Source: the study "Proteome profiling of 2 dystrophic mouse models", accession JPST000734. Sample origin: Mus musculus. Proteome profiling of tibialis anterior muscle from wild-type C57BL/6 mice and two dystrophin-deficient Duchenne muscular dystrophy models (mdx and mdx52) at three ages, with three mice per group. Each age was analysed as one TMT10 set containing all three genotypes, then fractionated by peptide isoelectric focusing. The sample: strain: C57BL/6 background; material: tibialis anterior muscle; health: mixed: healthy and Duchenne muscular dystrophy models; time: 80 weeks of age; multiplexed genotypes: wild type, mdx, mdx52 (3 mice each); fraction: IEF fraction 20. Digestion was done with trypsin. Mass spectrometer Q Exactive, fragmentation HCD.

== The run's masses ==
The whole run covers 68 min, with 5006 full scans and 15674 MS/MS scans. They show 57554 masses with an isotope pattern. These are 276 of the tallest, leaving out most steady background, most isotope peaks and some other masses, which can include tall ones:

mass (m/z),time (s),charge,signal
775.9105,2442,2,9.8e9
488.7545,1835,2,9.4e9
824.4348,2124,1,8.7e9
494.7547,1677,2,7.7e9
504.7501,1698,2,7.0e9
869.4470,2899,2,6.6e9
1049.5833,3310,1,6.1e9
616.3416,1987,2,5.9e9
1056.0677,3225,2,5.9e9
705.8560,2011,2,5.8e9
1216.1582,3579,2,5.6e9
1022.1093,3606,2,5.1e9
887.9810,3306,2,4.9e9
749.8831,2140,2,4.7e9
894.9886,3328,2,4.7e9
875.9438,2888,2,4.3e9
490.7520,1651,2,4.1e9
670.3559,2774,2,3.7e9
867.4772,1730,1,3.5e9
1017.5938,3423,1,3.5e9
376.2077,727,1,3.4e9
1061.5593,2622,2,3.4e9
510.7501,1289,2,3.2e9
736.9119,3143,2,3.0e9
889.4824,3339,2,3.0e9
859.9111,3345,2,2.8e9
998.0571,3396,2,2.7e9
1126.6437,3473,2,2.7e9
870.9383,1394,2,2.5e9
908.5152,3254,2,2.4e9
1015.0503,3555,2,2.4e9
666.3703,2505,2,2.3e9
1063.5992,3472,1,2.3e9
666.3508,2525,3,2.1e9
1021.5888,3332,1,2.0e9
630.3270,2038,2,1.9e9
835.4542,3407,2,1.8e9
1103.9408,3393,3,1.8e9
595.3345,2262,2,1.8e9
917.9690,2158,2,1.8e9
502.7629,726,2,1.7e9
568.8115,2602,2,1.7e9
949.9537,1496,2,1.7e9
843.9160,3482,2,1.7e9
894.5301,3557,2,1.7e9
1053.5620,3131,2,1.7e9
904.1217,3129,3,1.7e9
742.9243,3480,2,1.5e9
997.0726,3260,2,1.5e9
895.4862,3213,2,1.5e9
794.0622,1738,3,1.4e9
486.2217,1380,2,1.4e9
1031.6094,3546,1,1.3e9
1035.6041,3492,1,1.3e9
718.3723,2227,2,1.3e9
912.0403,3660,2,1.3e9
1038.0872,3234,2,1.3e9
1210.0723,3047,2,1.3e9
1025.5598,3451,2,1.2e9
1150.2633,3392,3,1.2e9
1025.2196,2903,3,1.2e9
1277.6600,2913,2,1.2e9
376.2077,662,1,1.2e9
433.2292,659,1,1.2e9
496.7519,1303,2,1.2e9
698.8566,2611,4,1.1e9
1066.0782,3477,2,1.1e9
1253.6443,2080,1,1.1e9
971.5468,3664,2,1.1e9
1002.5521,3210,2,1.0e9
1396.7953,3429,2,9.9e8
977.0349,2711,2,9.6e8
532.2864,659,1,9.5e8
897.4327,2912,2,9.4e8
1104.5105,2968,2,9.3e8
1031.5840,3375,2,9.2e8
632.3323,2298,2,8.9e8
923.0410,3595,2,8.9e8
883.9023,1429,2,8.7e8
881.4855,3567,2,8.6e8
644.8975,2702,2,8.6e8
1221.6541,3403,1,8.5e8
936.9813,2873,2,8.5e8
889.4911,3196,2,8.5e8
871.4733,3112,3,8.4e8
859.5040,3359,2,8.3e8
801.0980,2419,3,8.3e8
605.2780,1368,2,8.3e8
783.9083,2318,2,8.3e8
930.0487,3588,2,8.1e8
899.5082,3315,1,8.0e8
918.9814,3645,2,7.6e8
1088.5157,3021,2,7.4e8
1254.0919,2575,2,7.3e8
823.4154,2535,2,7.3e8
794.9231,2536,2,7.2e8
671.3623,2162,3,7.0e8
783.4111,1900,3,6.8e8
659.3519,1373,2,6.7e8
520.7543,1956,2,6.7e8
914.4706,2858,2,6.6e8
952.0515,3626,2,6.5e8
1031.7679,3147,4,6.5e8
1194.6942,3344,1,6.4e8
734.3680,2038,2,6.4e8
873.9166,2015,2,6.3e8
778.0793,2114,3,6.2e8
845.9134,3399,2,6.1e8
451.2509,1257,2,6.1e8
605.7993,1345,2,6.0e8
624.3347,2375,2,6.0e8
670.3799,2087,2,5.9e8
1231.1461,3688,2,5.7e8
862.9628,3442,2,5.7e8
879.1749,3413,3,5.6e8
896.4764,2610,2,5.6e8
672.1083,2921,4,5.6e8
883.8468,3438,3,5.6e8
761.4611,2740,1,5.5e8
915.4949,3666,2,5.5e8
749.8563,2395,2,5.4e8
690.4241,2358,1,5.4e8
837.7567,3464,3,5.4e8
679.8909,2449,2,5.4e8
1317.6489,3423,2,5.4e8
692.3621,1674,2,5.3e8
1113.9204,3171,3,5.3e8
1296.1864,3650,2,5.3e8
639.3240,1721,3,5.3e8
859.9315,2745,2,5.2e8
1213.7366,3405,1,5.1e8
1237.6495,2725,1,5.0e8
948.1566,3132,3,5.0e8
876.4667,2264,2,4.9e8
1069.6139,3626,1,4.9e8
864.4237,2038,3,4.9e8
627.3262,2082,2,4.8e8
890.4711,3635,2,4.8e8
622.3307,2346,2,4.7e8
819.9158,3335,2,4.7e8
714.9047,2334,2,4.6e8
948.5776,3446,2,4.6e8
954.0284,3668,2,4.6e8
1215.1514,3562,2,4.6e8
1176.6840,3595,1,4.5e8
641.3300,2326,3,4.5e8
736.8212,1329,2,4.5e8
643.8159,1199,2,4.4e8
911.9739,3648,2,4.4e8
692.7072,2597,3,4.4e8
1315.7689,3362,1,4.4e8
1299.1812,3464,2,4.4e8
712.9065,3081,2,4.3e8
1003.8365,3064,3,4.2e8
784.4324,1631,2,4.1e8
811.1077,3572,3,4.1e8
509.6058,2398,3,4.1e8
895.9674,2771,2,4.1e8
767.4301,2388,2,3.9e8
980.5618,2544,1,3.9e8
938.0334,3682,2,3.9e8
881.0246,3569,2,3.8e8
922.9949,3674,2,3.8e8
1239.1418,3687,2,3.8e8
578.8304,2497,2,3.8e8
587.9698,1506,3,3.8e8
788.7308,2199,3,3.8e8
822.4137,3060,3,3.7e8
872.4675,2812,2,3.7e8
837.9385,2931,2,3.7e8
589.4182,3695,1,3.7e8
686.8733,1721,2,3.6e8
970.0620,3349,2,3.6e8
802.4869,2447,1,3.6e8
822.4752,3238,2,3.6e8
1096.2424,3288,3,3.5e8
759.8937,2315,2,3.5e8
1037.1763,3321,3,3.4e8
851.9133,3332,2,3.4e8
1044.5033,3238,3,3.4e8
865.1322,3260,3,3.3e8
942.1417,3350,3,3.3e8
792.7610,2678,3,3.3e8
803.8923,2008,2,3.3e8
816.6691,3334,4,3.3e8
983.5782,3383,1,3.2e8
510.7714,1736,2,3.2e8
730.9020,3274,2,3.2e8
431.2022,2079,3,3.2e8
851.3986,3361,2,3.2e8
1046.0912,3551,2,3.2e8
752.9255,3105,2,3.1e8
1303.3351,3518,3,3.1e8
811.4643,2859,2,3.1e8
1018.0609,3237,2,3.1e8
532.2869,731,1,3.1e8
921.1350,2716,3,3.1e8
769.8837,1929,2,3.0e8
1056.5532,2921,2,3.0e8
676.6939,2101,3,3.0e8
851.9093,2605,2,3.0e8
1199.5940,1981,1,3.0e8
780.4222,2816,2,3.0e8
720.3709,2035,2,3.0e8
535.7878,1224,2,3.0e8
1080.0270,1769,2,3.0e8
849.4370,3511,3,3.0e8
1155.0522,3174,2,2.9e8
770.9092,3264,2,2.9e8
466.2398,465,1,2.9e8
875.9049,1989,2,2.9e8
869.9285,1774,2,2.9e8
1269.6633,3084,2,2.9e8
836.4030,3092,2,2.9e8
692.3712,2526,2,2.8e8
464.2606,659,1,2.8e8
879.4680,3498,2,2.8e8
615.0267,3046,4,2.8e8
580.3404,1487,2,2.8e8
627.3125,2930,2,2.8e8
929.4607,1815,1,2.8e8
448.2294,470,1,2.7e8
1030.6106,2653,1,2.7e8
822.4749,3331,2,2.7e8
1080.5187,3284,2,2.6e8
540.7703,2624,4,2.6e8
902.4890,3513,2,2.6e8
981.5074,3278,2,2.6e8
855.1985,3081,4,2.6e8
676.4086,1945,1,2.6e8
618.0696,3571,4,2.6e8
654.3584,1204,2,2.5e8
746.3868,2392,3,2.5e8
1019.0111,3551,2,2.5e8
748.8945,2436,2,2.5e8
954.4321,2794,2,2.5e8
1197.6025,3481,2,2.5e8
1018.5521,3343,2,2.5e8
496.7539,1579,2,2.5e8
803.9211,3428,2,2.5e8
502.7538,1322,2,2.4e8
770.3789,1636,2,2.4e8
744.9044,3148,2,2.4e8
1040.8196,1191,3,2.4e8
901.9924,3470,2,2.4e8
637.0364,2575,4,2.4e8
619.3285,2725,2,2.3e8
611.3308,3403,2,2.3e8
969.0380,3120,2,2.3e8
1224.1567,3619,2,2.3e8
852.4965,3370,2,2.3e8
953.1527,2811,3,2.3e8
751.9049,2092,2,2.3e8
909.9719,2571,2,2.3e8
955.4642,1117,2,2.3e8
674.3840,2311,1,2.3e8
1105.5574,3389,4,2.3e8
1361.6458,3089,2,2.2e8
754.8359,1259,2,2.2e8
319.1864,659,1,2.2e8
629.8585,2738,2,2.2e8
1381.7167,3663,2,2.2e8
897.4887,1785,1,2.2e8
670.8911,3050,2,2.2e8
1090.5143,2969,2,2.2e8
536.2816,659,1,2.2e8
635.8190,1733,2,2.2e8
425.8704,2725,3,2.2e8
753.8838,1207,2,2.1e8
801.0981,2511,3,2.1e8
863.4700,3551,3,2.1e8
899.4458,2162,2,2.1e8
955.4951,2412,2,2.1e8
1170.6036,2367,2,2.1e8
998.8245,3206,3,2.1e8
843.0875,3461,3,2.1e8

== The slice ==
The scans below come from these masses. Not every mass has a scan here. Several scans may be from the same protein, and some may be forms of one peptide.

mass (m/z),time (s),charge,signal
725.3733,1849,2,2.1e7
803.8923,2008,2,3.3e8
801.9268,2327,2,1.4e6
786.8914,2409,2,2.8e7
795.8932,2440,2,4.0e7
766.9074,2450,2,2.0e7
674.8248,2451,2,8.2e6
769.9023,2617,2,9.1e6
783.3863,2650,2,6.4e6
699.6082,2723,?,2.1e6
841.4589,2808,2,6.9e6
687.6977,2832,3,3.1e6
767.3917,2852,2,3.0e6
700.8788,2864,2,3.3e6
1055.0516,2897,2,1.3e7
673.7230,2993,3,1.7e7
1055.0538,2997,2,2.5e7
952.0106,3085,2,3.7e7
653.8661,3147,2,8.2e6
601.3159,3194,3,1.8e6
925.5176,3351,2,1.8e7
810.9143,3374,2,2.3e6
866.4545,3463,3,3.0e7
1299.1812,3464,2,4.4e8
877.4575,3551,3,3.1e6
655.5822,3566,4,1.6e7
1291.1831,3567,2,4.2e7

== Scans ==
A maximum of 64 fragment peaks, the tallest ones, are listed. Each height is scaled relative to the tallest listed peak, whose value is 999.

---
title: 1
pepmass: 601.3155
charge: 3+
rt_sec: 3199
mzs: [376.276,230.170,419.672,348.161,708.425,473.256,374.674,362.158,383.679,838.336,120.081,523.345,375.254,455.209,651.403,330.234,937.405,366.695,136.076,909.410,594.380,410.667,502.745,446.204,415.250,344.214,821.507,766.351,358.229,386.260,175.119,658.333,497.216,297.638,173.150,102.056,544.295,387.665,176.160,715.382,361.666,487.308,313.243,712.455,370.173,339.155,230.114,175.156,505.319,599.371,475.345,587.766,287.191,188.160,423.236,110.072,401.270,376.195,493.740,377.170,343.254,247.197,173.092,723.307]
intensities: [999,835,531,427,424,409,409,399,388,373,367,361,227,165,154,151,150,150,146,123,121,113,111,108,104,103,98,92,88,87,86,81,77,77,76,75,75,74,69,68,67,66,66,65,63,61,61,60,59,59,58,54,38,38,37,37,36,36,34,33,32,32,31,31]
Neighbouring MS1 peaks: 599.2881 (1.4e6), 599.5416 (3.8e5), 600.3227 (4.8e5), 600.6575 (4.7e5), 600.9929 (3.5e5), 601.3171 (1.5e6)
Proposed peptide: (tmt)-GADPEDVITGAFK(tmt) with an aluminium ion in place of three protons (+23.958 Da) (unlocalised)
Match probability: 90%
Interpreted peaks:
* 102.056 = imm(E)
* 120.081 = imm(F)
* 230.114 = internal TGA
* 230.170 = tag ion
* 287.191 = b1
* 330.234 = a2
* 358.229 = b2
* 376.276 = y1
* 497.216 = b3
* 523.345 = y2
* 594.380 = y3
* 651.403 = y4
* 723.307 = b5
* 838.336 = b6
* 909.410 = a7
* 937.405 = b7

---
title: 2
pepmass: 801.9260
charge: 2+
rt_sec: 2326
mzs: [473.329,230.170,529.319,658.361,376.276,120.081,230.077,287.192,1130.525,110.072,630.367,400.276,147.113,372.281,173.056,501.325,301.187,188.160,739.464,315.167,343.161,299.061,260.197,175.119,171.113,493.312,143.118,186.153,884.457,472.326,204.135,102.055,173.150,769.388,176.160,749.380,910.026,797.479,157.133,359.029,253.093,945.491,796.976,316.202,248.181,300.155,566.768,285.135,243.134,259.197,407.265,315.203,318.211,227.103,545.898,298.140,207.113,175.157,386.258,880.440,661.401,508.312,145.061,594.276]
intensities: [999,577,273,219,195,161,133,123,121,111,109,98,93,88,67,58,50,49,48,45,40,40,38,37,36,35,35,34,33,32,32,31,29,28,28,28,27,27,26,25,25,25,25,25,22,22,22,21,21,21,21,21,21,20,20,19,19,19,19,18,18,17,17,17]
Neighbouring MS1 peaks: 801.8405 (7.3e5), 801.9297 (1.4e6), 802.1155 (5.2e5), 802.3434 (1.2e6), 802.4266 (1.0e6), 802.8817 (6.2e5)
Proposed peptide: (tmt)-GLEEPEMDPK(tmt)
Match probability: 99%
Interpreted peaks:
* 102.055 = imm(E)
* 227.103 = internal EP
* 230.170 = tag ion
* 243.134 = internal LE
* 259.197 = a1
* 287.192 = b1
* 372.281 = a2
* 376.276 = y1
* 400.276 = b2
* 473.329 = y2
* 501.325 = a3
* 529.319 = b3
* 630.367 = a4
* 658.361 = b4
* 884.457 = b6
* 945.491 = y6
* 1130.525 = b8

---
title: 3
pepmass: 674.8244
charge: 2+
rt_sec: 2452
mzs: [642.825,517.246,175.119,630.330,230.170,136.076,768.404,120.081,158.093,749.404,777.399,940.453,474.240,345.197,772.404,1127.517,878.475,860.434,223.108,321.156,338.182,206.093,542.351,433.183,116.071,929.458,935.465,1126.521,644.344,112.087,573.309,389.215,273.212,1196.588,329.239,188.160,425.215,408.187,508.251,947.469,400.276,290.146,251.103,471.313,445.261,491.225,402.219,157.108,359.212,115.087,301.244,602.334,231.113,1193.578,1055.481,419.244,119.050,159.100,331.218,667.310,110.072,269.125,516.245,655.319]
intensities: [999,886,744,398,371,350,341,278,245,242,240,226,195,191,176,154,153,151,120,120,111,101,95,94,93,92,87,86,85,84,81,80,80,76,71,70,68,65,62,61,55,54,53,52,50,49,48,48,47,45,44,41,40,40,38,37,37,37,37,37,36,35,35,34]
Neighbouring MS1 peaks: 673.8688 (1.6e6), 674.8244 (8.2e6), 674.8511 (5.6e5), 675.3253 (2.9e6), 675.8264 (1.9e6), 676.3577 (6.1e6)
Proposed peptide: (tmt)-DGDLFM(ox)SYR
Match probability: 99%
Interpreted peaks:
* 112.087 = imm(R-NH3)
* 120.081 = imm(F)
* 136.076 = imm(Y)
* 157.108 = y1-H2O
* 158.093 = y1-NH3
* 175.119 = y1
* 223.108 = internal SY-CO
* 230.170 = tag ion
* 251.103 = internal SY
* 321.156 = y2-NH3
* 338.182 = y2
* 345.197 = b1
* 402.219 = b2
* 408.187 = y3-NH3
* 425.215 = y3
* 508.251 = y4-CH4SO
* 517.246 = b3
* 602.334 = a4
* 630.330 = b4
* 642.825 = p-CH4SO++
* 655.319 = y5-CH4SO
* 749.404 = a5
* 768.404 = y6-CH4SO
* 777.399 = b5
* 860.434 = b6-CH4SO
* 940.453 = y8-CH4SO
* 947.469 = b7-CH4SO

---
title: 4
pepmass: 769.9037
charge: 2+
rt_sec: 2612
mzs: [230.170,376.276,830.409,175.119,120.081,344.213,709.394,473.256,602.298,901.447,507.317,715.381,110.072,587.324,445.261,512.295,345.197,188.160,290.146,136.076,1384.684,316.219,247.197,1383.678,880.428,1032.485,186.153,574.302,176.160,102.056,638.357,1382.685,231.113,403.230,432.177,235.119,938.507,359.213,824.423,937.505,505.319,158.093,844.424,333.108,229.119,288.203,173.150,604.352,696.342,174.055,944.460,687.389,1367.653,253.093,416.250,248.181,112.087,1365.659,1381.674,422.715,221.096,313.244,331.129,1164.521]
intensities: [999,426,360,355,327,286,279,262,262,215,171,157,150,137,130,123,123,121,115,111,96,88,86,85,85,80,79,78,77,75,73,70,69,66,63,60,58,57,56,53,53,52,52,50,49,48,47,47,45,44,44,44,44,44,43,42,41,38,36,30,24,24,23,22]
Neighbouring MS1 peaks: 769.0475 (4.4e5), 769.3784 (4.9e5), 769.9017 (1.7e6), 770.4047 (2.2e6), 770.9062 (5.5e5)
Proposed peptide: (tmt)-NEELDAMMK(tmt)
Match probability: 99%
Interpreted peaks:
* 102.056 = imm(E)
* 230.170 = tag ion
* 316.219 = a1
* 344.213 = b1
* 376.276 = y1
* 445.261 = a2
* 473.256 = b2
* 507.317 = y2
* 574.302 = a3
* 602.298 = b3
* 638.357 = y3
* 687.389 = a4
* 709.394 = y4
* 715.381 = b4
* 824.423 = y5
* 830.409 = b5
* 901.447 = b6
* 937.505 = y6
* 938.507 = y6 iso1
* 1032.485 = b7

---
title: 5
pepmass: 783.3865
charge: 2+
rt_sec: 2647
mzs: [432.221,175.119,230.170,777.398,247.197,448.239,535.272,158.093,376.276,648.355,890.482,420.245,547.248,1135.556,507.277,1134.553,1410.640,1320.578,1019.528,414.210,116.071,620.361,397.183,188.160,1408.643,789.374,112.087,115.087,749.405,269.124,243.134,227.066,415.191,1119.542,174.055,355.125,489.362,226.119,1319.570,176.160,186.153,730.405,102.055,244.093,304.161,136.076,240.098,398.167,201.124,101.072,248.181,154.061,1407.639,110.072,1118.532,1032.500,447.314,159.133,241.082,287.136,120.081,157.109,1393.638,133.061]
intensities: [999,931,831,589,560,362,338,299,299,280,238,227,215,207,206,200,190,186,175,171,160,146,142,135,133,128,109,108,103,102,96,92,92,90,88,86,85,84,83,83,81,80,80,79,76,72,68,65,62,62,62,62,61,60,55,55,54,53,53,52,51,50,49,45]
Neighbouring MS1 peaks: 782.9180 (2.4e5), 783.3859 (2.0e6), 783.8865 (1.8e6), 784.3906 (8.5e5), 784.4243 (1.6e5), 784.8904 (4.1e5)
Proposed peptide: (tmt)-W(diox)SLELEDQER
Match probability: 90%
Interpreted peaks:
* 101.072 = imm(Q)
* 102.055 = imm(E)
* 112.087 = imm(R-NH3)
* 157.109 = y1-H2O
* 158.093 = y1-NH3
* 175.119 = y1
* 201.124 = internal SL
* 230.170 = tag ion
* 243.134 = internal LE
* 244.093 = internal DQ
* 287.136 = y2-NH3
* 304.161 = y2
* 414.210 = y3-H2O
* 415.191 = y3-NH3
* 420.245 = a1
* 432.221 = y3
* 448.239 = b1
* 507.277 = a2
* 535.272 = b2
* 547.248 = y4
* 620.361 = a3
* 648.355 = b3
* 749.405 = a4
* 777.398 = b4
* 789.374 = y6
* 890.482 = b5
* 1019.528 = b6
* 1118.532 = y9
* 1134.553 = b7
* 1135.556 = b7 iso1

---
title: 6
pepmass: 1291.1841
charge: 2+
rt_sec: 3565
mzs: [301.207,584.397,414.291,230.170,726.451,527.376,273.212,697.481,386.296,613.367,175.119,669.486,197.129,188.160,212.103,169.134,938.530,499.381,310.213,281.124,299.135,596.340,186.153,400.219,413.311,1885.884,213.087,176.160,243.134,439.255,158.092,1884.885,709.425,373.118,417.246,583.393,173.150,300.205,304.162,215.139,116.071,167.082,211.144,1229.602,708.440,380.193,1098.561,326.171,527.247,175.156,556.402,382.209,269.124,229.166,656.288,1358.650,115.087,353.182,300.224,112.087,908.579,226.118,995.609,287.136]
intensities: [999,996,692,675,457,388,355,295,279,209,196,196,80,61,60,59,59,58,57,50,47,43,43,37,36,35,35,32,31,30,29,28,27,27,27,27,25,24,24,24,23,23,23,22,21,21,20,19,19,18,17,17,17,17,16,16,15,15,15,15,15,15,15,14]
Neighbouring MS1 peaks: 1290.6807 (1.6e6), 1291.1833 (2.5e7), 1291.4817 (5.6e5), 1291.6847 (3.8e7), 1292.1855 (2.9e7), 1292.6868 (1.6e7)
Proposed peptide: (tmt)-AILGLPNSVEEMC(cam)PDIPVLER
Match probability: 99%
Interpreted peaks:
* 112.087 = imm(R-NH3)
* 158.092 = y1-NH3
* 169.134 = internal PV-CO
* 175.119 = y1
* 197.129 = internal PV
* 211.144 = internal LP
* 212.103 = internal PN
* 213.087 = internal PD
* 215.139 = internal LE-CO
* 230.170 = tag ion
* 243.134 = internal LE
* 273.212 = a1
* 281.124 = internal PNS-H2O
* 287.136 = y2-NH3
* 299.135 = internal PNS
* 301.207 = b1
* 304.162 = y2
* 310.213 = internal IPV
* 326.171 = internal PDI
* 373.118 = internal C(cam)PD
* 382.209 = internal GLPN
* 386.296 = a2
* 400.219 = y3-NH3
* 414.291 = b2
* 417.246 = y3
* 439.255 = internal PVLE
* 499.381 = a3
* 527.247 = internal PNSVE
* 527.376 = b3
* 556.402 = a4
* 584.397 = b4
* 596.340 = y5-NH3
* 613.367 = y5
* 656.288 = internal PNSVEE
* 669.486 = a5
* 697.481 = b5
* 708.440 = y6-H2O
* 709.425 = y6-NH3
* 726.451 = y6
* 908.579 = b7
* 938.530 = y8
* 995.609 = b8
* 1098.561 = y9
* 1229.602 = y10
* 1358.650 = y11
* 1884.885 = y16
* 1885.884 = y16 iso1

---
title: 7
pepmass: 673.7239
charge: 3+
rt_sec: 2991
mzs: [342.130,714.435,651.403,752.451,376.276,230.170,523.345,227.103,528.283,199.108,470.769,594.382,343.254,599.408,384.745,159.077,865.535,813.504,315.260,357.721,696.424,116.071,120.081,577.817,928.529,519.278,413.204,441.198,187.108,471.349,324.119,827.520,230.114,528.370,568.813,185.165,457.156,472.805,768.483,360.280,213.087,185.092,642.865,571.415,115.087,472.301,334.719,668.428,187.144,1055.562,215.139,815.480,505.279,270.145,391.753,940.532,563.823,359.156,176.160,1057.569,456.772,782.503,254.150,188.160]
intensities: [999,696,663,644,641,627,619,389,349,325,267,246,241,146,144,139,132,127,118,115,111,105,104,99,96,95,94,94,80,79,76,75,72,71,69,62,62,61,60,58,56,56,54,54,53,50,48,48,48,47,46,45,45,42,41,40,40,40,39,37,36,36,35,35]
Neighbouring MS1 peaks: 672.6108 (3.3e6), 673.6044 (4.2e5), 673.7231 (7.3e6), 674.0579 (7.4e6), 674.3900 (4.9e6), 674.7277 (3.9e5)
Relative to scan 1, the neutral mass is about 217.23 Da heavier. Recurring here: that scan's y1, y2, y3 and y4. Moved by the same mass: that scan's b3 to 714.435 (b5 here), b5 to 940.532 (b7 here), b6 to 1055.562 (b8 here).
Proposed peptide: LK(tmt)GADPEDVITGAFK(tmt)
Match probability: 99%
Interpreted peaks:
* 120.081 = imm(F)
* 159.077 = internal TG
* 185.092 = internal DP-CO
* 187.144 = internal IT-CO
* 199.108 = internal PE-CO
* 213.087 = internal DP
* 215.139 = internal IT
* 227.103 = internal PE
* 230.114 = internal TGA
* 230.170 = tag ion
* 324.119 = internal DPE-H2O
* 342.130 = internal DPE
* 357.721 = b5++
* 376.276 = y1
* 441.198 = internal PEDV
* 457.156 = internal DPED
* 470.769 = b7++
* 471.349 = b2
* 519.278 = b8-H2O++
* 523.345 = y2
* 528.283 = b8++
* 528.370 = b3
* 568.813 = b9-H2O++
* 571.415 = a4
* 577.817 = b9++
* 594.382 = y3
* 599.408 = b4
* 651.403 = y4
* 696.424 = b5-H2O
* 714.435 = b5
* 752.451 = y5
* 865.535 = y6
* 940.532 = b7
* 1055.562 = b8

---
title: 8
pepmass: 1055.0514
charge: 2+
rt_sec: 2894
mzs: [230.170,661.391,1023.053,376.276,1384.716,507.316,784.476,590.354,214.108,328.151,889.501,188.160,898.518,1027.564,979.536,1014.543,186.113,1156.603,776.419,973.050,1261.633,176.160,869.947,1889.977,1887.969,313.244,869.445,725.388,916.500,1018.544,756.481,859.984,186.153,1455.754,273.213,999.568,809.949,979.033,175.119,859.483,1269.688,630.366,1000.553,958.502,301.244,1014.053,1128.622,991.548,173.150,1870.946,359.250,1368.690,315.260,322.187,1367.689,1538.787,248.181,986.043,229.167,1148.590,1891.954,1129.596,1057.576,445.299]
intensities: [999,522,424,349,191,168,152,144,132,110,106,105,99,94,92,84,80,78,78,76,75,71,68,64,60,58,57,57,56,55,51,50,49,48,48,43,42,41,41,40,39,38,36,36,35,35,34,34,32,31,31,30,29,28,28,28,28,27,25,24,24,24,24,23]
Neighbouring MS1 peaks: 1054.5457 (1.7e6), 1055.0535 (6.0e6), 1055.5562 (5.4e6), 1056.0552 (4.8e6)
Proposed peptide: (tmt)-LNVK(succ)NEELDAM(ox)MK(tmt)
Match probability: 85%
Interpreted peaks:
* 230.170 = tag ion
* 315.260 = a1
* 359.250 = y1-NH3
* 376.276 = y1
* 507.316 = y2
* 590.354 = y3-CH4SO
* 661.391 = y4-CH4SO
* 725.388 = y4
* 756.481 = a4
* 776.419 = y5-CH4SO
* 784.476 = b4
* 889.501 = y6-CH4SO
* 898.518 = b5
* 999.568 = a6
* 1018.544 = y7-CH4SO
* 1023.053 = p-CH4SO++
* 1027.564 = b6
* 1156.603 = b7
* 1261.633 = y9-CH4SO
* 1269.688 = b8
* 1367.689 = b9-NH3
* 1368.690 = b9-NH3 iso1
* 1384.716 = b9
* 1455.754 = b10
* 1538.787 = b11-CH4SO

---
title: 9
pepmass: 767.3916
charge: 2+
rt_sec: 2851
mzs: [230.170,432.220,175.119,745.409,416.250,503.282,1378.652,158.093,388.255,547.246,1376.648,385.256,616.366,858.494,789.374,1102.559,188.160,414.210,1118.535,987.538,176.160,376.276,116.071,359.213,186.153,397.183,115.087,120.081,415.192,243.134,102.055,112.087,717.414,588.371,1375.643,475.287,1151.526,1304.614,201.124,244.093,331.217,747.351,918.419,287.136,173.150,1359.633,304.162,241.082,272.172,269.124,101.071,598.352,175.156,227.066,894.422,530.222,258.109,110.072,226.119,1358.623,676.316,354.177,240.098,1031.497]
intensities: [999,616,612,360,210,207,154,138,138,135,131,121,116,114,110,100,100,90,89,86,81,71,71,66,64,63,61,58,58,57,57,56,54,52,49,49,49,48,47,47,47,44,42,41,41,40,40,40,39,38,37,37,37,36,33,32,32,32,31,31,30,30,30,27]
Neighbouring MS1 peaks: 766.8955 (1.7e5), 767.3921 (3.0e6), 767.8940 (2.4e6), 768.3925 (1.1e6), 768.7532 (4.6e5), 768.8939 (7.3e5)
Relative to scan 5, the neutral mass is about 31.99 Da lighter. The peaks in common include scan 5's y1, y2, y3, y4, y6 and y9. Moved by the same mass: that scan's b1 to 416.250, b2 to 503.282, b3 to 616.366, b4 to 745.409, b5 to 858.494.
Proposed peptide: (tmt)-WSLELEDQER
Match probability: 99%
Interpreted peaks:
* 101.071 = imm(Q)
* 102.055 = imm(E)
* 112.087 = imm(R-NH3)
* 158.093 = y1-NH3
* 175.119 = y1
* 201.124 = internal SL
* 230.170 = tag ion
* 240.098 = internal QE-H2O
* 243.134 = internal LE
* 244.093 = internal DQ
* 258.109 = internal QE
* 287.136 = y2-NH3
* 304.162 = y2
* 388.255 = a1
* 414.210 = y3-H2O
* 415.192 = y3-NH3
* 416.250 = b1
* 432.220 = y3
* 475.287 = a2
* 503.282 = b2
* 530.222 = y4-NH3
* 547.246 = y4
* 588.371 = a3
* 598.352 = b3-H2O
* 616.366 = b3
* 717.414 = a4
* 745.409 = b4
* 789.374 = y6
* 858.494 = b5
* 918.419 = y7
* 987.538 = b6
* 1031.497 = y8
* 1102.559 = b7
* 1118.535 = y9

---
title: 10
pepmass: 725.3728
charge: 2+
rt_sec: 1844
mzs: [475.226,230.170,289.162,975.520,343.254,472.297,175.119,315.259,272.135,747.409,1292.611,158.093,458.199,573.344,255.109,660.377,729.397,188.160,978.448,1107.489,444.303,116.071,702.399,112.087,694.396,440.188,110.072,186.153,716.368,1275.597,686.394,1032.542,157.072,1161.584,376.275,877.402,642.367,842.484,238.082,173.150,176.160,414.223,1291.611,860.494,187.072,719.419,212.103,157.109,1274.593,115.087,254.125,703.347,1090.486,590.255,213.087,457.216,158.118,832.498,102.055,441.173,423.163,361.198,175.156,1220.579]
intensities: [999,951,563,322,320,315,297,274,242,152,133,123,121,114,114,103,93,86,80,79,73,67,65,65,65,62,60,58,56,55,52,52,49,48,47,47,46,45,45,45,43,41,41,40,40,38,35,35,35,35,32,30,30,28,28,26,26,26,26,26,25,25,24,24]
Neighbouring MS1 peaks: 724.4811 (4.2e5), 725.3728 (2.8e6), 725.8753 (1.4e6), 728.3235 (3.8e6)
Proposed peptide: (tmt)-IETSSLDGENR
Match probability: 99%
Interpreted peaks:
* 102.055 = imm(E)
* 112.087 = imm(R-NH3)
* 157.109 = y1-H2O
* 158.093 = y1-NH3
* 175.119 = y1
* 187.072 = internal GE
* 230.170 = tag ion
* 272.135 = y2-NH3
* 289.162 = y2
* 315.259 = a1
* 343.254 = b1
* 444.303 = a2
* 457.216 = y4-H2O
* 458.199 = y4-NH3
* 472.297 = b2
* 475.226 = y4
* 573.344 = b3
* 590.255 = y5
* 642.367 = b4-H2O
* 660.377 = b4
* 716.368 = p-H2O++
* 719.419 = a5
* 729.397 = b5-H2O
* 747.409 = b5
* 832.498 = a6
* 842.484 = b6-H2O
* 860.494 = b6
* 877.402 = y8
* 975.520 = b7
* 978.448 = y9
* 1032.542 = b8
* 1107.489 = y10
* 1161.584 = b9

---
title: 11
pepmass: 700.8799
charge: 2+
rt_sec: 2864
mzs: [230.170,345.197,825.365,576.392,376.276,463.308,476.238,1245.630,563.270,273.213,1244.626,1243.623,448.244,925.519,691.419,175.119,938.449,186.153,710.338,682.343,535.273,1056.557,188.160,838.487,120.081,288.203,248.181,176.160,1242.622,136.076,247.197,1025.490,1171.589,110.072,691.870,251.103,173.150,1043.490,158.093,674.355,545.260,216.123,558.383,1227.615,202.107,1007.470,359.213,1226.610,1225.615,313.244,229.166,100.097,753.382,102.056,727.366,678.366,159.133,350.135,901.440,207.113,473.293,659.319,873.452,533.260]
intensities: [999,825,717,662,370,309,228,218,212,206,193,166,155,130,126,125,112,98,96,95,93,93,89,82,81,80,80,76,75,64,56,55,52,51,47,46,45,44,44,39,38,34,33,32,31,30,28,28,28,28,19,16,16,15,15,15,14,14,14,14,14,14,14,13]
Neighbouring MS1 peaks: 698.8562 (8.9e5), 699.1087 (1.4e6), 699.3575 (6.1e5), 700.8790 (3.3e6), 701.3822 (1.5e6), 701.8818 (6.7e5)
Proposed peptide: (tmt)-DMSFDLSK(tmt)
Match probability: 99%
Interpreted peaks:
* 120.081 = imm(F)
* 230.170 = tag ion
* 345.197 = b1
* 350.135 = internal SFD
* 376.276 = y1
* 448.244 = a2
* 463.308 = y2
* 476.238 = b2
* 535.273 = a3
* 545.260 = b3-H2O
* 558.383 = y3-H2O
* 563.270 = b3
* 576.392 = y3
* 682.343 = a4
* 691.419 = y4
* 691.870 = p-H2O++
* 710.338 = b4
* 825.365 = b5
* 838.487 = y5
* 925.519 = y6
* 938.449 = b6
* 1007.470 = b7-H2O
* 1025.490 = b7
* 1056.557 = y7

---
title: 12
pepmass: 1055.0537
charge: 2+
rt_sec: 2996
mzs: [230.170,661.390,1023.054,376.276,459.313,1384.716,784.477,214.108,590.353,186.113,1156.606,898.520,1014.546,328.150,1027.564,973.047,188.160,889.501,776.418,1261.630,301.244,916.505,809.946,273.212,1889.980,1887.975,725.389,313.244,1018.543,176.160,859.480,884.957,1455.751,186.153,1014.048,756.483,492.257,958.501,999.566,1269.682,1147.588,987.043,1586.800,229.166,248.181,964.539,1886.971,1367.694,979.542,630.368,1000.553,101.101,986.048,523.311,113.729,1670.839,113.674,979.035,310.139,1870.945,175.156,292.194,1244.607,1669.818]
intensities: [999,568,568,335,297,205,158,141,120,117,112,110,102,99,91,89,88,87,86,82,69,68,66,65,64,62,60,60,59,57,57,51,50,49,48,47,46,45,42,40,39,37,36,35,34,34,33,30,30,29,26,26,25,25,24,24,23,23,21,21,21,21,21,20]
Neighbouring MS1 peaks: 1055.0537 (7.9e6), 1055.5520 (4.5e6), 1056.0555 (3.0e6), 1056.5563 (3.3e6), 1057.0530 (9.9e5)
The same precursor as scan 8, but 2 min later. A modification may sit on another residue here, which would move the fragments between the two sites. Recurring here: that scan's b5, b6, b7, b8, b9, b10, y1 and y4.
Proposed peptide: (tmt)-LNVK(succ)NEELDAMM(ox)K(tmt)
Match probability: 85%
Interpreted peaks:
* 230.170 = tag ion
* 376.276 = y1
* 459.313 = y2-CH4SO
* 523.311 = y2
* 590.353 = y3-CH4SO
* 661.390 = y4-CH4SO
* 725.389 = y4
* 756.483 = a4
* 776.418 = y5-CH4SO
* 784.477 = b4
* 889.501 = y6-CH4SO
* 898.520 = b5
* 999.566 = a6
* 1018.543 = y7-CH4SO
* 1023.054 = p-CH4SO++
* 1027.564 = b6
* 1147.588 = y8-CH4SO
* 1156.606 = b7
* 1261.630 = y9-CH4SO
* 1269.682 = b8
* 1367.694 = b9-NH3
* 1384.716 = b9
* 1455.751 = b10
* 1586.800 = b11

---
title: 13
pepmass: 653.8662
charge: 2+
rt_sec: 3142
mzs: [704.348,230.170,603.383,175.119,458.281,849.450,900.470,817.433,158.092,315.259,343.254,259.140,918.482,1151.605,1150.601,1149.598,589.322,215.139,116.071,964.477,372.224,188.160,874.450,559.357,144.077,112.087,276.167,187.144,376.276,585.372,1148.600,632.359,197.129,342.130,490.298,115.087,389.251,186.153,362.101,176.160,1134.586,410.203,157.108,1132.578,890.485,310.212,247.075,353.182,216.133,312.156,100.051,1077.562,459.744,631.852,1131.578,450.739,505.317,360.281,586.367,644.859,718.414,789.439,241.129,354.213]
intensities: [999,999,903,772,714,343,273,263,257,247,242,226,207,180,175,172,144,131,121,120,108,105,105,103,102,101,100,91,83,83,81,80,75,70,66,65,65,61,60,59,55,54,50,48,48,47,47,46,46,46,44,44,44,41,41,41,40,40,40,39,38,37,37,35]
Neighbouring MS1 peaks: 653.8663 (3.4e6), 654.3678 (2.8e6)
Proposed peptide: (tmt)-LDMDLTLTR
Match probability: 99%
Interpreted peaks:
* 112.087 = imm(R-NH3)
* 157.108 = y1-H2O
* 158.092 = y1-NH3
* 175.119 = y1
* 187.144 = internal LT-CO
* 197.129 = internal LT-H2O
* 215.139 = internal LT
* 230.170 = tag ion
* 247.075 = internal DM
* 259.140 = y2-NH3
* 276.167 = y2
* 315.259 = a1
* 343.254 = b1
* 362.101 = internal DMD
* 372.224 = y3-NH3
* 389.251 = y3
* 458.281 = b2
* 490.298 = y4
* 585.372 = y5-H2O
* 589.322 = b3
* 603.383 = y5
* 644.859 = p-H2O++
* 704.348 = b4
* 718.414 = y6
* 789.439 = a5
* 817.433 = b5
* 849.450 = y7
* 890.485 = a6
* 900.470 = b6-H2O
* 918.482 = b6
* 964.477 = y8

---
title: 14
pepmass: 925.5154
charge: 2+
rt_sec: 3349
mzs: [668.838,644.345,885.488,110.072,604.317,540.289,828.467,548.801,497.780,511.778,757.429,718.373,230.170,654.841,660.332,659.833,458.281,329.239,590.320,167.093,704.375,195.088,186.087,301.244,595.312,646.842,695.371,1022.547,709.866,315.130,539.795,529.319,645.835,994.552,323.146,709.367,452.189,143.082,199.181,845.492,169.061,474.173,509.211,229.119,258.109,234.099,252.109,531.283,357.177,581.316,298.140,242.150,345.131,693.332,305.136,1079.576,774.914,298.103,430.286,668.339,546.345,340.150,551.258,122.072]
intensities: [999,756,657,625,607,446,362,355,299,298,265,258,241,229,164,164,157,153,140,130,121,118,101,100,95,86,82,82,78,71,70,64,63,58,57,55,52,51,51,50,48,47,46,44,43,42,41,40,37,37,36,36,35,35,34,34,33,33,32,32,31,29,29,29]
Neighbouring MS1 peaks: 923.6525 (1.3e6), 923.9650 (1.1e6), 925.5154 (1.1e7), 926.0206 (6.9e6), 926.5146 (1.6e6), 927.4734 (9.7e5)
Proposed peptide: (tmt)-VEADLAGHGQEVLIGL
Match probability: 99%
Interpreted peaks:
* 110.072 = imm(H)
* 167.093 = internal GH-CO
* 186.087 = internal GQ
* 195.088 = internal GH
* 229.119 = internal DL
* 230.170 = tag ion
* 242.150 = internal LAG
* 252.109 = internal GHG
* 258.109 = internal QE
* 301.244 = a1
* 315.130 = internal GQE
* 323.146 = internal HGQ
* 329.239 = b1
* 357.177 = internal QEV
* 430.286 = a2
* 452.189 = internal HGQE
* 458.281 = b2
* 511.778 = b8++
* 529.319 = b3
* 531.283 = b9-H2O++
* 540.289 = b9++
* 595.312 = b10-H2O++
* 604.317 = b10++
* 644.345 = b4
* 659.833 = b11-H2O++
* 660.332 = b11-NH3++
* 668.838 = b11++
* 709.367 = b12-H2O++
* 709.866 = b12-NH3++
* 718.373 = b12++
* 757.429 = b5
* 774.914 = b13++
* 828.467 = b6
* 885.488 = b7
* 994.552 = a8
* 1022.547 = b8
* 1079.576 = b9

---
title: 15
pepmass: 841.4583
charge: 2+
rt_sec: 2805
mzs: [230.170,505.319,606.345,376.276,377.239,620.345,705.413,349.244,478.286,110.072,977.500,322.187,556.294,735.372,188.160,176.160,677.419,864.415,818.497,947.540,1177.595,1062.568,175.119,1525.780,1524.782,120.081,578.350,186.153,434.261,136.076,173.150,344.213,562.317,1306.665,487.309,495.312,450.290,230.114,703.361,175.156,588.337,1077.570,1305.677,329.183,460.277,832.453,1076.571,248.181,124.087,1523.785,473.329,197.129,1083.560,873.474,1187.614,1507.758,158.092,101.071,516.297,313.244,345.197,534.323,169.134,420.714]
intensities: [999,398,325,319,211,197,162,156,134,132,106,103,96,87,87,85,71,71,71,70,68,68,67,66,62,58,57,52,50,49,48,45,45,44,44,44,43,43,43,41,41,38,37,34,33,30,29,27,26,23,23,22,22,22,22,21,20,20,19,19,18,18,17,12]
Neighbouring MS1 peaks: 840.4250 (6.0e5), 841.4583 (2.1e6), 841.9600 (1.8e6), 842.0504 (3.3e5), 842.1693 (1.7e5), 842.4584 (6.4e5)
Proposed peptide: (tmt)-FTQVLEDDEK(tmt)
Match probability: 99%
Interpreted peaks:
* 101.071 = imm(Q)
* 120.081 = imm(F)
* 230.114 = internal TQ
* 230.170 = tag ion
* 329.183 = internal TQV
* 349.244 = a1
* 376.276 = y1
* 377.239 = b1
* 450.290 = a2
* 460.277 = b2-H2O
* 478.286 = b2
* 487.309 = y2-H2O
* 505.319 = y2
* 578.350 = a3
* 588.337 = b3-H2O
* 606.345 = b3
* 620.345 = y3
* 677.419 = a4
* 705.413 = b4
* 735.372 = y4
* 818.497 = b5
* 832.453 = p-H2O++
* 864.415 = y5
* 947.540 = b6
* 977.500 = y6
* 1062.568 = b7
* 1076.571 = y7
* 1077.570 = y7 iso1
* 1177.595 = b8
* 1305.677 = y9

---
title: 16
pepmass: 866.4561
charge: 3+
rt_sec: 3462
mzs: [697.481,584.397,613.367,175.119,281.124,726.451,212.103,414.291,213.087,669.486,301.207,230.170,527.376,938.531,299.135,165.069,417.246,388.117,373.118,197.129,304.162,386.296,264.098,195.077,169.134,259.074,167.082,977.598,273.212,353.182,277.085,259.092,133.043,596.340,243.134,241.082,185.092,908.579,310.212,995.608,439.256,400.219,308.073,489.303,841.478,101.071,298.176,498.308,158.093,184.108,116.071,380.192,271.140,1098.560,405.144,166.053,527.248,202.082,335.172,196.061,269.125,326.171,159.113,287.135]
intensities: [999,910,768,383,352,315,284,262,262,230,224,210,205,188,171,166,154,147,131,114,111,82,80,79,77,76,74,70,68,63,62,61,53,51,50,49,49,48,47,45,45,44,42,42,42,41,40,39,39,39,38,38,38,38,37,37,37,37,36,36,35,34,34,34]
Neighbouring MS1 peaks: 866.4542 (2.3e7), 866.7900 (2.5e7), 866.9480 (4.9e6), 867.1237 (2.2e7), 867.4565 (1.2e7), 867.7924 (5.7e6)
Compared with scan 6, the neutral mass is about 15.99 Da heavier. Shared peaks include scan 6's b8, y1, y2, y3, y5, y6, y8 and y9.
Proposed peptide: (tmt)-AILGLPNSVEEM(ox)C(cam)PDIPVLER
Match probability: 99%
Interpreted peaks:
* 133.043 = imm(C(cam))
* 158.093 = y1-NH3
* 169.134 = internal PV-CO
* 175.119 = y1
* 184.108 = internal PN-CO
* 185.092 = internal PD-CO
* 197.129 = internal PV
* 202.082 = internal NS
* 212.103 = internal PN
* 213.087 = internal PD
* 230.170 = tag ion
* 241.082 = internal EE-H2O
* 243.134 = internal LE
* 259.074 = internal EM(ox)-H2O
* 259.092 = internal EE
* 273.212 = a1
* 277.085 = internal EM(ox)
* 281.124 = internal PNS-H2O
* 287.135 = y2-NH3
* 299.135 = internal PNS
* 301.207 = b1
* 304.162 = y2
* 308.073 = internal M(ox)C(cam)
* 310.212 = internal IPV
* 326.171 = internal PDI
* 373.118 = internal C(cam)PD
* 386.296 = a2
* 400.219 = y3-NH3
* 414.291 = b2
* 417.246 = y3
* 439.256 = internal PVLE
* 498.308 = y4-H2O
* 527.248 = internal PNSVE
* 527.376 = b3
* 584.397 = b4
* 596.340 = y5-NH3
* 613.367 = y5
* 669.486 = a5
* 697.481 = b5
* 726.451 = y6
* 841.478 = y7
* 908.579 = b7
* 938.531 = y8
* 977.598 = b8-H2O
* 995.608 = b8
* 1098.560 = y9

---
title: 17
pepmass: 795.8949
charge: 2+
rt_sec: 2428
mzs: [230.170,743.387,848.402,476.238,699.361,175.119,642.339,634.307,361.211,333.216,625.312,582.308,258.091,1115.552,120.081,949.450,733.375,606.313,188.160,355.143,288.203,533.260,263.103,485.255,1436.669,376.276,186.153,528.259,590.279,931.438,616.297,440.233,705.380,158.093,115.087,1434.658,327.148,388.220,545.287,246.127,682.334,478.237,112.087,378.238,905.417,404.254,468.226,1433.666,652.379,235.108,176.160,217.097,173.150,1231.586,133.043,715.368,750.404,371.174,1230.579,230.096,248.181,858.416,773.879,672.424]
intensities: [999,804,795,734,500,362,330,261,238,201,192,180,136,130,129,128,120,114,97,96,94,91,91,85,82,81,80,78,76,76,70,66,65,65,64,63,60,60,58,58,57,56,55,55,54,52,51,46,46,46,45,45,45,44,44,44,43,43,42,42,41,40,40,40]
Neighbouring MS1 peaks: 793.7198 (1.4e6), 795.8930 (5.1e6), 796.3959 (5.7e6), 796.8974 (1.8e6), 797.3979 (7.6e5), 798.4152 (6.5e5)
Proposed peptide: (tmt)-MDGTVDTPPC(cam)LR
Match probability: 99%
Interpreted peaks:
* 112.087 = imm(R-NH3)
* 133.043 = imm(C(cam))
* 158.093 = y1-NH3
* 175.119 = y1
* 230.096 = internal PC(cam)-CO
* 230.170 = tag ion
* 258.091 = internal PC(cam)
* 288.203 = y2
* 333.216 = a1
* 355.143 = internal PPC(cam)
* 361.211 = b1
* 371.174 = internal PC(cam)L
* 468.226 = internal PPC(cam)L
* 476.238 = b2
* 528.259 = y4-NH3
* 533.260 = b3
* 545.287 = y4
* 606.313 = a4
* 616.297 = b4-H2O
* 625.312 = y5-NH3
* 634.307 = b4
* 642.339 = y5
* 705.380 = a5
* 715.368 = b5-H2O
* 733.375 = b5
* 743.387 = y6
* 848.402 = b6
* 858.416 = y7
* 931.438 = b7-H2O
* 949.450 = b7
* 1115.552 = y10
* 1230.579 = y11
* 1231.586 = y11 iso1

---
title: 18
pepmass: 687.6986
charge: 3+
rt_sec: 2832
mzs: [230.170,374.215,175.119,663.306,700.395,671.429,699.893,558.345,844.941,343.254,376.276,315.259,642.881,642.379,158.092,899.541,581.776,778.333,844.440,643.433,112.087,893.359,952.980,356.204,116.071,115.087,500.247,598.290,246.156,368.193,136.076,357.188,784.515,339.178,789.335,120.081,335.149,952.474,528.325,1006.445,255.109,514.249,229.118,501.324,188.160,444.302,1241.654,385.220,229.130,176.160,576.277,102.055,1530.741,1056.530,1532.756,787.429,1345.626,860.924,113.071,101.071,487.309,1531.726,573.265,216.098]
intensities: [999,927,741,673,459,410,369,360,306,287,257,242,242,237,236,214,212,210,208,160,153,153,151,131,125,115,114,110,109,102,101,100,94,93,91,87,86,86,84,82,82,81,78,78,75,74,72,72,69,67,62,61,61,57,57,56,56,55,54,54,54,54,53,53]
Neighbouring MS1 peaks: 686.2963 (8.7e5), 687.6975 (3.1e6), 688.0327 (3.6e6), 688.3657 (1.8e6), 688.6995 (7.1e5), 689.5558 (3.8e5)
Proposed peptide: (tmt)-LTGGLLDRLDDSSDQAR
Match probability: 99%
Interpreted peaks:
* 101.071 = imm(Q)
* 112.087 = imm(R-NH3)
* 158.092 = y1-NH3
* 175.119 = y1
* 216.098 = internal TGG
* 229.118 = internal LD
* 229.130 = y2-NH3
* 230.170 = tag ion
* 246.156 = y2
* 315.259 = a1
* 343.254 = b1
* 356.204 = y3-H2O
* 357.188 = y3-NH3
* 374.215 = y3
* 385.220 = internal LDR
* 444.302 = b2
* 500.247 = internal DRLD
* 501.324 = b3
* 528.325 = b8++
* 558.345 = b4
* 573.265 = y10-NH3++
* 576.277 = y5
* 581.776 = y10++
* 642.379 = b10++
* 642.881 = b10++ iso1
* 643.433 = a5
* 663.306 = y6
* 671.429 = b5
* 699.893 = b11++
* 700.395 = b11++ iso1
* 778.333 = y7
* 784.515 = b6
* 844.440 = b14++
* 844.941 = b14++ iso1
* 893.359 = y8
* 899.541 = b7
* 1006.445 = y9

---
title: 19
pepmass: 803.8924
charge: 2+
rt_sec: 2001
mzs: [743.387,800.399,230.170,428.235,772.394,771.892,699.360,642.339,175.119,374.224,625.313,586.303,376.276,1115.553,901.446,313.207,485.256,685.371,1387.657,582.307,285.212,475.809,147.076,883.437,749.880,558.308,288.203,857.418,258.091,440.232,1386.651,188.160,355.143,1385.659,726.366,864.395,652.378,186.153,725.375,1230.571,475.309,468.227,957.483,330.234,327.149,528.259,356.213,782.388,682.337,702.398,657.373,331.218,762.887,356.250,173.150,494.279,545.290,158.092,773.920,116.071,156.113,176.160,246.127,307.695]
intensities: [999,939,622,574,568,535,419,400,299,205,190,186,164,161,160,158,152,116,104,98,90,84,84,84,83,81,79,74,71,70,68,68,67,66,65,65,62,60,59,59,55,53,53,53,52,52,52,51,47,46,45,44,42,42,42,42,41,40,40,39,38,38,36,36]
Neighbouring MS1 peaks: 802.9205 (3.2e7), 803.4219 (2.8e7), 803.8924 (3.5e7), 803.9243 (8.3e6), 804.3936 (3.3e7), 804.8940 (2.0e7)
Against scan 17, this peptide measures about 15.99 Da heavier. Recurring here: scan 17's y1, y2, y4, y5, y6, y10 and y11. Shifted by that mass: that scan's b6 to 864.395.
Proposed peptide: (tmt)-M(ox)DGTVDTPPC(cam)LR
Match probability: 99%
Interpreted peaks:
* 158.092 = y1-NH3
* 175.119 = y1
* 230.170 = tag ion
* 288.203 = y2
* 355.143 = internal PPC(cam)
* 428.235 = b2-CH4SO
* 468.227 = internal PPC(cam)L
* 485.256 = b3-CH4SO
* 528.259 = y4-NH3
* 545.290 = y4
* 586.303 = b4-CH4SO
* 625.313 = y5-NH3
* 642.339 = y5
* 685.371 = b5-CH4SO
* 725.375 = y6-H2O
* 726.366 = y6-NH3
* 743.387 = y6
* 771.892 = p-CH4SO++
* 772.394 = p-CH4SO++ iso1
* 800.399 = b6-CH4SO
* 864.395 = b6
* 901.446 = b7-CH4SO
* 957.483 = y8
* 1115.553 = y10
* 1230.571 = y11

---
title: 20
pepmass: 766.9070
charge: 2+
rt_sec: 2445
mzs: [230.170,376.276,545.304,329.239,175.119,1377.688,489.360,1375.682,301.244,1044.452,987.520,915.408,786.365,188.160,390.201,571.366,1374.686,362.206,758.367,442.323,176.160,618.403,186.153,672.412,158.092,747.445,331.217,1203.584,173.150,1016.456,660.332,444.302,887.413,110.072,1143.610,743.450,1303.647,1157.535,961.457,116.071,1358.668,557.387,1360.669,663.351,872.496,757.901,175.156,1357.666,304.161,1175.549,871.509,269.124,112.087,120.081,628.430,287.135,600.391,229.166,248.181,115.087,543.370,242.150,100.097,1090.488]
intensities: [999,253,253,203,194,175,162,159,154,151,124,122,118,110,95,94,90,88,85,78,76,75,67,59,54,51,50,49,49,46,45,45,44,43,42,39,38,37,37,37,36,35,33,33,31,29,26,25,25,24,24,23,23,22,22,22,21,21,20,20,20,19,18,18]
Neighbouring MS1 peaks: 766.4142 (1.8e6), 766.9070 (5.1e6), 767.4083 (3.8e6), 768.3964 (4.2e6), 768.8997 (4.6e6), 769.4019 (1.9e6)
Proposed peptide: (tmt)-C(cam)GD(-h2o)LEEELK(tmt)
Match probability: 70%
Close rivals: (tmt)-C(cam)GDLE(-h2o)EELK(tmt), probability 10%
Interpreted peaks, taking the likeliest candidate:
* 230.170 = tag ion
* 362.206 = a1
* 376.276 = y1
* 390.201 = b1
* 489.360 = y2
* 600.391 = y3-H2O
* 618.403 = y3
* 747.445 = y4
* 757.901 = p-H2O++
* 758.367 = a5
* 786.365 = b5
* 887.413 = a6
* 915.408 = b6
* 1016.456 = a7
* 1044.452 = b7
* 1143.610 = y8
* 1157.535 = b8

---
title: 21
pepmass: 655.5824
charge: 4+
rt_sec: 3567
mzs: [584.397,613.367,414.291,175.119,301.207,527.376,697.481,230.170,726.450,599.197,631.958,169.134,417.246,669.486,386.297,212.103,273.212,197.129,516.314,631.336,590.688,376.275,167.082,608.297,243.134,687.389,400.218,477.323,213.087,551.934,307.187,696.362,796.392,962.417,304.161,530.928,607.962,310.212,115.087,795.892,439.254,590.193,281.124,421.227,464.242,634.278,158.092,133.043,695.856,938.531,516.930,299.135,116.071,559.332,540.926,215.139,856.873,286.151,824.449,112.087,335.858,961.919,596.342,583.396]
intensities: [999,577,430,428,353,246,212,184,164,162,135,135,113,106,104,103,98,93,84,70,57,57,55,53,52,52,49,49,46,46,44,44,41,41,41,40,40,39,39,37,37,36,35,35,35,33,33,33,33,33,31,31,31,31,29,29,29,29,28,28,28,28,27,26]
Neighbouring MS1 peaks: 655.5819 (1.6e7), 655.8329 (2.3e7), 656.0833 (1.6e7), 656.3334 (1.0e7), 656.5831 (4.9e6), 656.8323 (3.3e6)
Against scan 6, this peptide measures about 37.95 Da heavier. Shared peaks include scan 6's b4, b5, y1, y2, y3, y5, y6 and y8.
Proposed peptide: (tmt)-AILGLPNSVEEMC(cam)PDIPVLER plus a calcium ion in place of two protons (+37.947 Da), site not determined
Match probability: 90%
Interpreted peaks:
* 112.087 = imm(R-NH3)
* 133.043 = imm(C(cam))
* 158.092 = y1-NH3
* 169.134 = internal PV-CO
* 175.119 = y1
* 197.129 = internal PV
* 212.103 = internal PN
* 213.087 = internal PD
* 215.139 = internal LE-CO
* 230.170 = tag ion
* 243.134 = internal LE
* 273.212 = a1
* 281.124 = internal PNS-H2O
* 286.151 = y2-H2O
* 299.135 = internal PNS
* 301.207 = b1
* 304.161 = y2
* 307.187 = y5++
* 310.212 = internal IPV
* 386.297 = a2
* 400.218 = y3-NH3
* 414.291 = b2
* 417.246 = y3
* 439.254 = internal PVLE
* 516.314 = y4
* 527.376 = b3
* 584.397 = b4
* 596.342 = y5-NH3
* 613.367 = y5
* 669.486 = a5
* 697.481 = b5
* 726.450 = y6
* 824.449 = y7-NH3
* 938.531 = y8
* 961.919 = y16++
* 962.417 = y16++ iso1

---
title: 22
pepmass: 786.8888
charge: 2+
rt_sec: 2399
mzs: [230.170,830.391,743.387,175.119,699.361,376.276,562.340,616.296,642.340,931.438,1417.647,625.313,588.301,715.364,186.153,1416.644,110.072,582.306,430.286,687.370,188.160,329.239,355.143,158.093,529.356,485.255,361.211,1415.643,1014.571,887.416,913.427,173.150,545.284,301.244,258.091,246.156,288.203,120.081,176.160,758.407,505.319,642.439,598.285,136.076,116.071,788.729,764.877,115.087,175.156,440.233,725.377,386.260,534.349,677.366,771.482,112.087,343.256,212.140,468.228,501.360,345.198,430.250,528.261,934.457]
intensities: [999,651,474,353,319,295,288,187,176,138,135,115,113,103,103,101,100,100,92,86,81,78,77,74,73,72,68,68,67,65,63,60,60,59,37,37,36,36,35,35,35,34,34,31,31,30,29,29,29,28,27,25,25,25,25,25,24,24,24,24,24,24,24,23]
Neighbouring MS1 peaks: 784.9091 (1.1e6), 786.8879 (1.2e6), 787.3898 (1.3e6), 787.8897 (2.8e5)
Relative to scan 17, this peptide measures about 18.01 Da lighter. The peaks in common include that scan's b1, y1, y2, y4, y5 and y6. Moved by the same mass: scan 17's b4 to 616.296, b5 to 715.364, b6 to 830.391, b7 to 931.438.
Proposed peptide: (tmt)-MD(-h2o)GTVDTPPC(cam)LR
Match probability: 75%
Close rivals: (tmt)-MDGT(-h2o)VDTPPC(cam)LR, probability 10%
Interpreted peaks, taking the likeliest candidate:
* 112.087 = imm(R-NH3)
* 158.093 = y1-NH3
* 175.119 = y1
* 230.170 = tag ion
* 288.203 = y2
* 355.143 = internal PPC(cam)
* 361.211 = b1
* 468.228 = internal PPC(cam)L
* 528.261 = y4-NH3
* 545.284 = y4
* 588.301 = a4
* 598.285 = b4-H2O
* 616.296 = b4
* 625.313 = y5-NH3
* 642.340 = y5
* 687.370 = a5
* 715.364 = b5
* 725.377 = y6-H2O
* 743.387 = y6
* 830.391 = b6
* 913.427 = b7-H2O
* 931.438 = b7

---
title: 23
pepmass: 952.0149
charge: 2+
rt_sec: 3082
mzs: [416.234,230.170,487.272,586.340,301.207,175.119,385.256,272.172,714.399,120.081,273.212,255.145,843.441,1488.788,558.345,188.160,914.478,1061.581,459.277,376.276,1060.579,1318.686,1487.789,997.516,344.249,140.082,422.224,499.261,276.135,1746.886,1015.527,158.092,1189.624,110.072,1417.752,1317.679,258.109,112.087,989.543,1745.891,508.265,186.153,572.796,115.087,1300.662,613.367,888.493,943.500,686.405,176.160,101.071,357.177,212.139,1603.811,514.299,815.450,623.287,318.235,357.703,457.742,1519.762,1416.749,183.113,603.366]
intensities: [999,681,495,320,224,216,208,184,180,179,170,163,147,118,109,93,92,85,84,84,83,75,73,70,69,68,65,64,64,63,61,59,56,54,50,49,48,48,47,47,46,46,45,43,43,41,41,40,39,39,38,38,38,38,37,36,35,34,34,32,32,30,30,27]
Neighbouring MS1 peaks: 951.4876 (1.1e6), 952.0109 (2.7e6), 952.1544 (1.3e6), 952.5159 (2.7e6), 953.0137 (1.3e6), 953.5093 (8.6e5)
Proposed peptide: (tmt)-ADAVQEATFQVELPR
Match probability: 99%
Interpreted peaks:
* 101.071 = imm(Q)
* 112.087 = imm(R-NH3)
* 120.081 = imm(F)
* 158.092 = y1-NH3
* 175.119 = y1
* 230.170 = tag ion
* 255.145 = y2-NH3
* 258.109 = internal QE
* 272.172 = y2
* 273.212 = a1
* 276.135 = internal FQ
* 301.207 = b1
* 357.177 = internal VQE
* 385.256 = y3
* 416.234 = b2
* 459.277 = a3
* 487.272 = b3
* 514.299 = y4
* 558.345 = a4
* 586.340 = b4
* 613.367 = y5
* 686.405 = a5
* 714.399 = b5
* 815.450 = a6
* 843.441 = b6
* 888.493 = y7
* 914.478 = b7
* 943.500 = p-NH3++
* 989.543 = y8
* 997.516 = b8-H2O
* 1015.527 = b8
* 1060.579 = y9
* 1061.581 = y9 iso1
* 1189.624 = y10
* 1300.662 = y11-NH3
* 1317.679 = y11
* 1318.686 = y11 iso1
* 1416.749 = y12
* 1417.752 = y12 iso1
* 1487.789 = y13
* 1488.788 = y13 iso1

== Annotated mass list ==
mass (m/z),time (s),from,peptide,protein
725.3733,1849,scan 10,(tmt)-IETSSLDGENR,Nid2
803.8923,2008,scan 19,(tmt)-M(ox)DGTVDTPPC(cam)LR,Ryr1
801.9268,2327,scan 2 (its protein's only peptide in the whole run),(tmt)-GLEEPEMDPK(tmt),Hnrnpul2 (rests on one peptide)
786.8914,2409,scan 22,(tmt)-MD(-h2o)GTVDTPPC(cam)LR (site uncertain),Ryr1
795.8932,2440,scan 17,(tmt)-MDGTVDTPPC(cam)LR,Ryr1
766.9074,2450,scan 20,(tmt)-C(cam)GD(-h2o)LEEELK(tmt) (uncertain),"Tpm2 (or a close relative), if the peptide is right"
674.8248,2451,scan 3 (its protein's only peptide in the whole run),(tmt)-DGDLFM(ox)SYR,Nt5c2 (rests on one peptide)
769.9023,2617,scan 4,(tmt)-NEELDAMMK(tmt),Myl11
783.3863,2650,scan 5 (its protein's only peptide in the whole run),(tmt)-W(diox)SLELEDQER,Nup62 (rests on one peptide)
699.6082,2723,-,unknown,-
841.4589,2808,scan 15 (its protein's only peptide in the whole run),(tmt)-FTQVLEDDEK(tmt),Pds5b (rests on one peptide)
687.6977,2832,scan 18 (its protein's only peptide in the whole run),(tmt)-LTGGLLDRLDDSSDQAR,Ank3 (rests on one peptide)
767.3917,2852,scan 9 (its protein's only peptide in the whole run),(tmt)-WSLELEDQER,Nup62 (rests on one peptide)
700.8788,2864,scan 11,(tmt)-DMSFDLSK(tmt),Ryr1
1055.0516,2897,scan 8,(tmt)-LNVK(succ)NEELDAM(ox)MK(tmt),Myl11
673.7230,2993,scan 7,LK(tmt)GADPEDVITGAFK(tmt),Myl11
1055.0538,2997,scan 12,(tmt)-LNVK(succ)NEELDAMM(ox)K(tmt),Myl11
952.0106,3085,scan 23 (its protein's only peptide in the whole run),(tmt)-ADAVQEATFQVELPR,Itih4 (rests on one peptide)
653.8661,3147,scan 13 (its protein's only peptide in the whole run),(tmt)-LDMDLTLTR,Rtn2 (rests on one peptide)
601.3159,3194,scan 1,(tmt)-GADPEDVITGAFK(tmt) with an aluminium ion in place of three protons (+23.958 Da) (unlocalised),Myl11
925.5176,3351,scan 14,(tmt)-VEADLAGHGQEVLIGL,Mb
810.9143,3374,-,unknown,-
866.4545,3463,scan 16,(tmt)-AILGLPNSVEEM(ox)C(cam)PDIPVLER,Ryr1
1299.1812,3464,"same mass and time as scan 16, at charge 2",(tmt)-AILGLPNSVEEM(ox)C(cam)PDIPVLER,Ryr1
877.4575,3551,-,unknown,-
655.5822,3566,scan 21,"(tmt)-AILGLPNSVEEMC(cam)PDIPVLER and a calcium ion in place of two protons (+37.947 Da), position not fixed by the fragments",Ryr1
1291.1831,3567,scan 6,(tmt)-AILGLPNSVEEMC(cam)PDIPVLER,Ryr1

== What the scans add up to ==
- Scans 1, 4, 7, 8 and 12: 4 peptides of Myosin regulatory light chain 11 (Myl11, P97457). These scans cover residues 60-72 and 91-105 of its 169 residues.
- Scans 6, 11, 16, 17, 19, 21 and 22: 3 peptides of Ryanodine receptor 1 (Ryr1, E9PZQ0). These scans cover residues 1261-1272, 1462-1469 and 3229-3249 of its 5035 residues.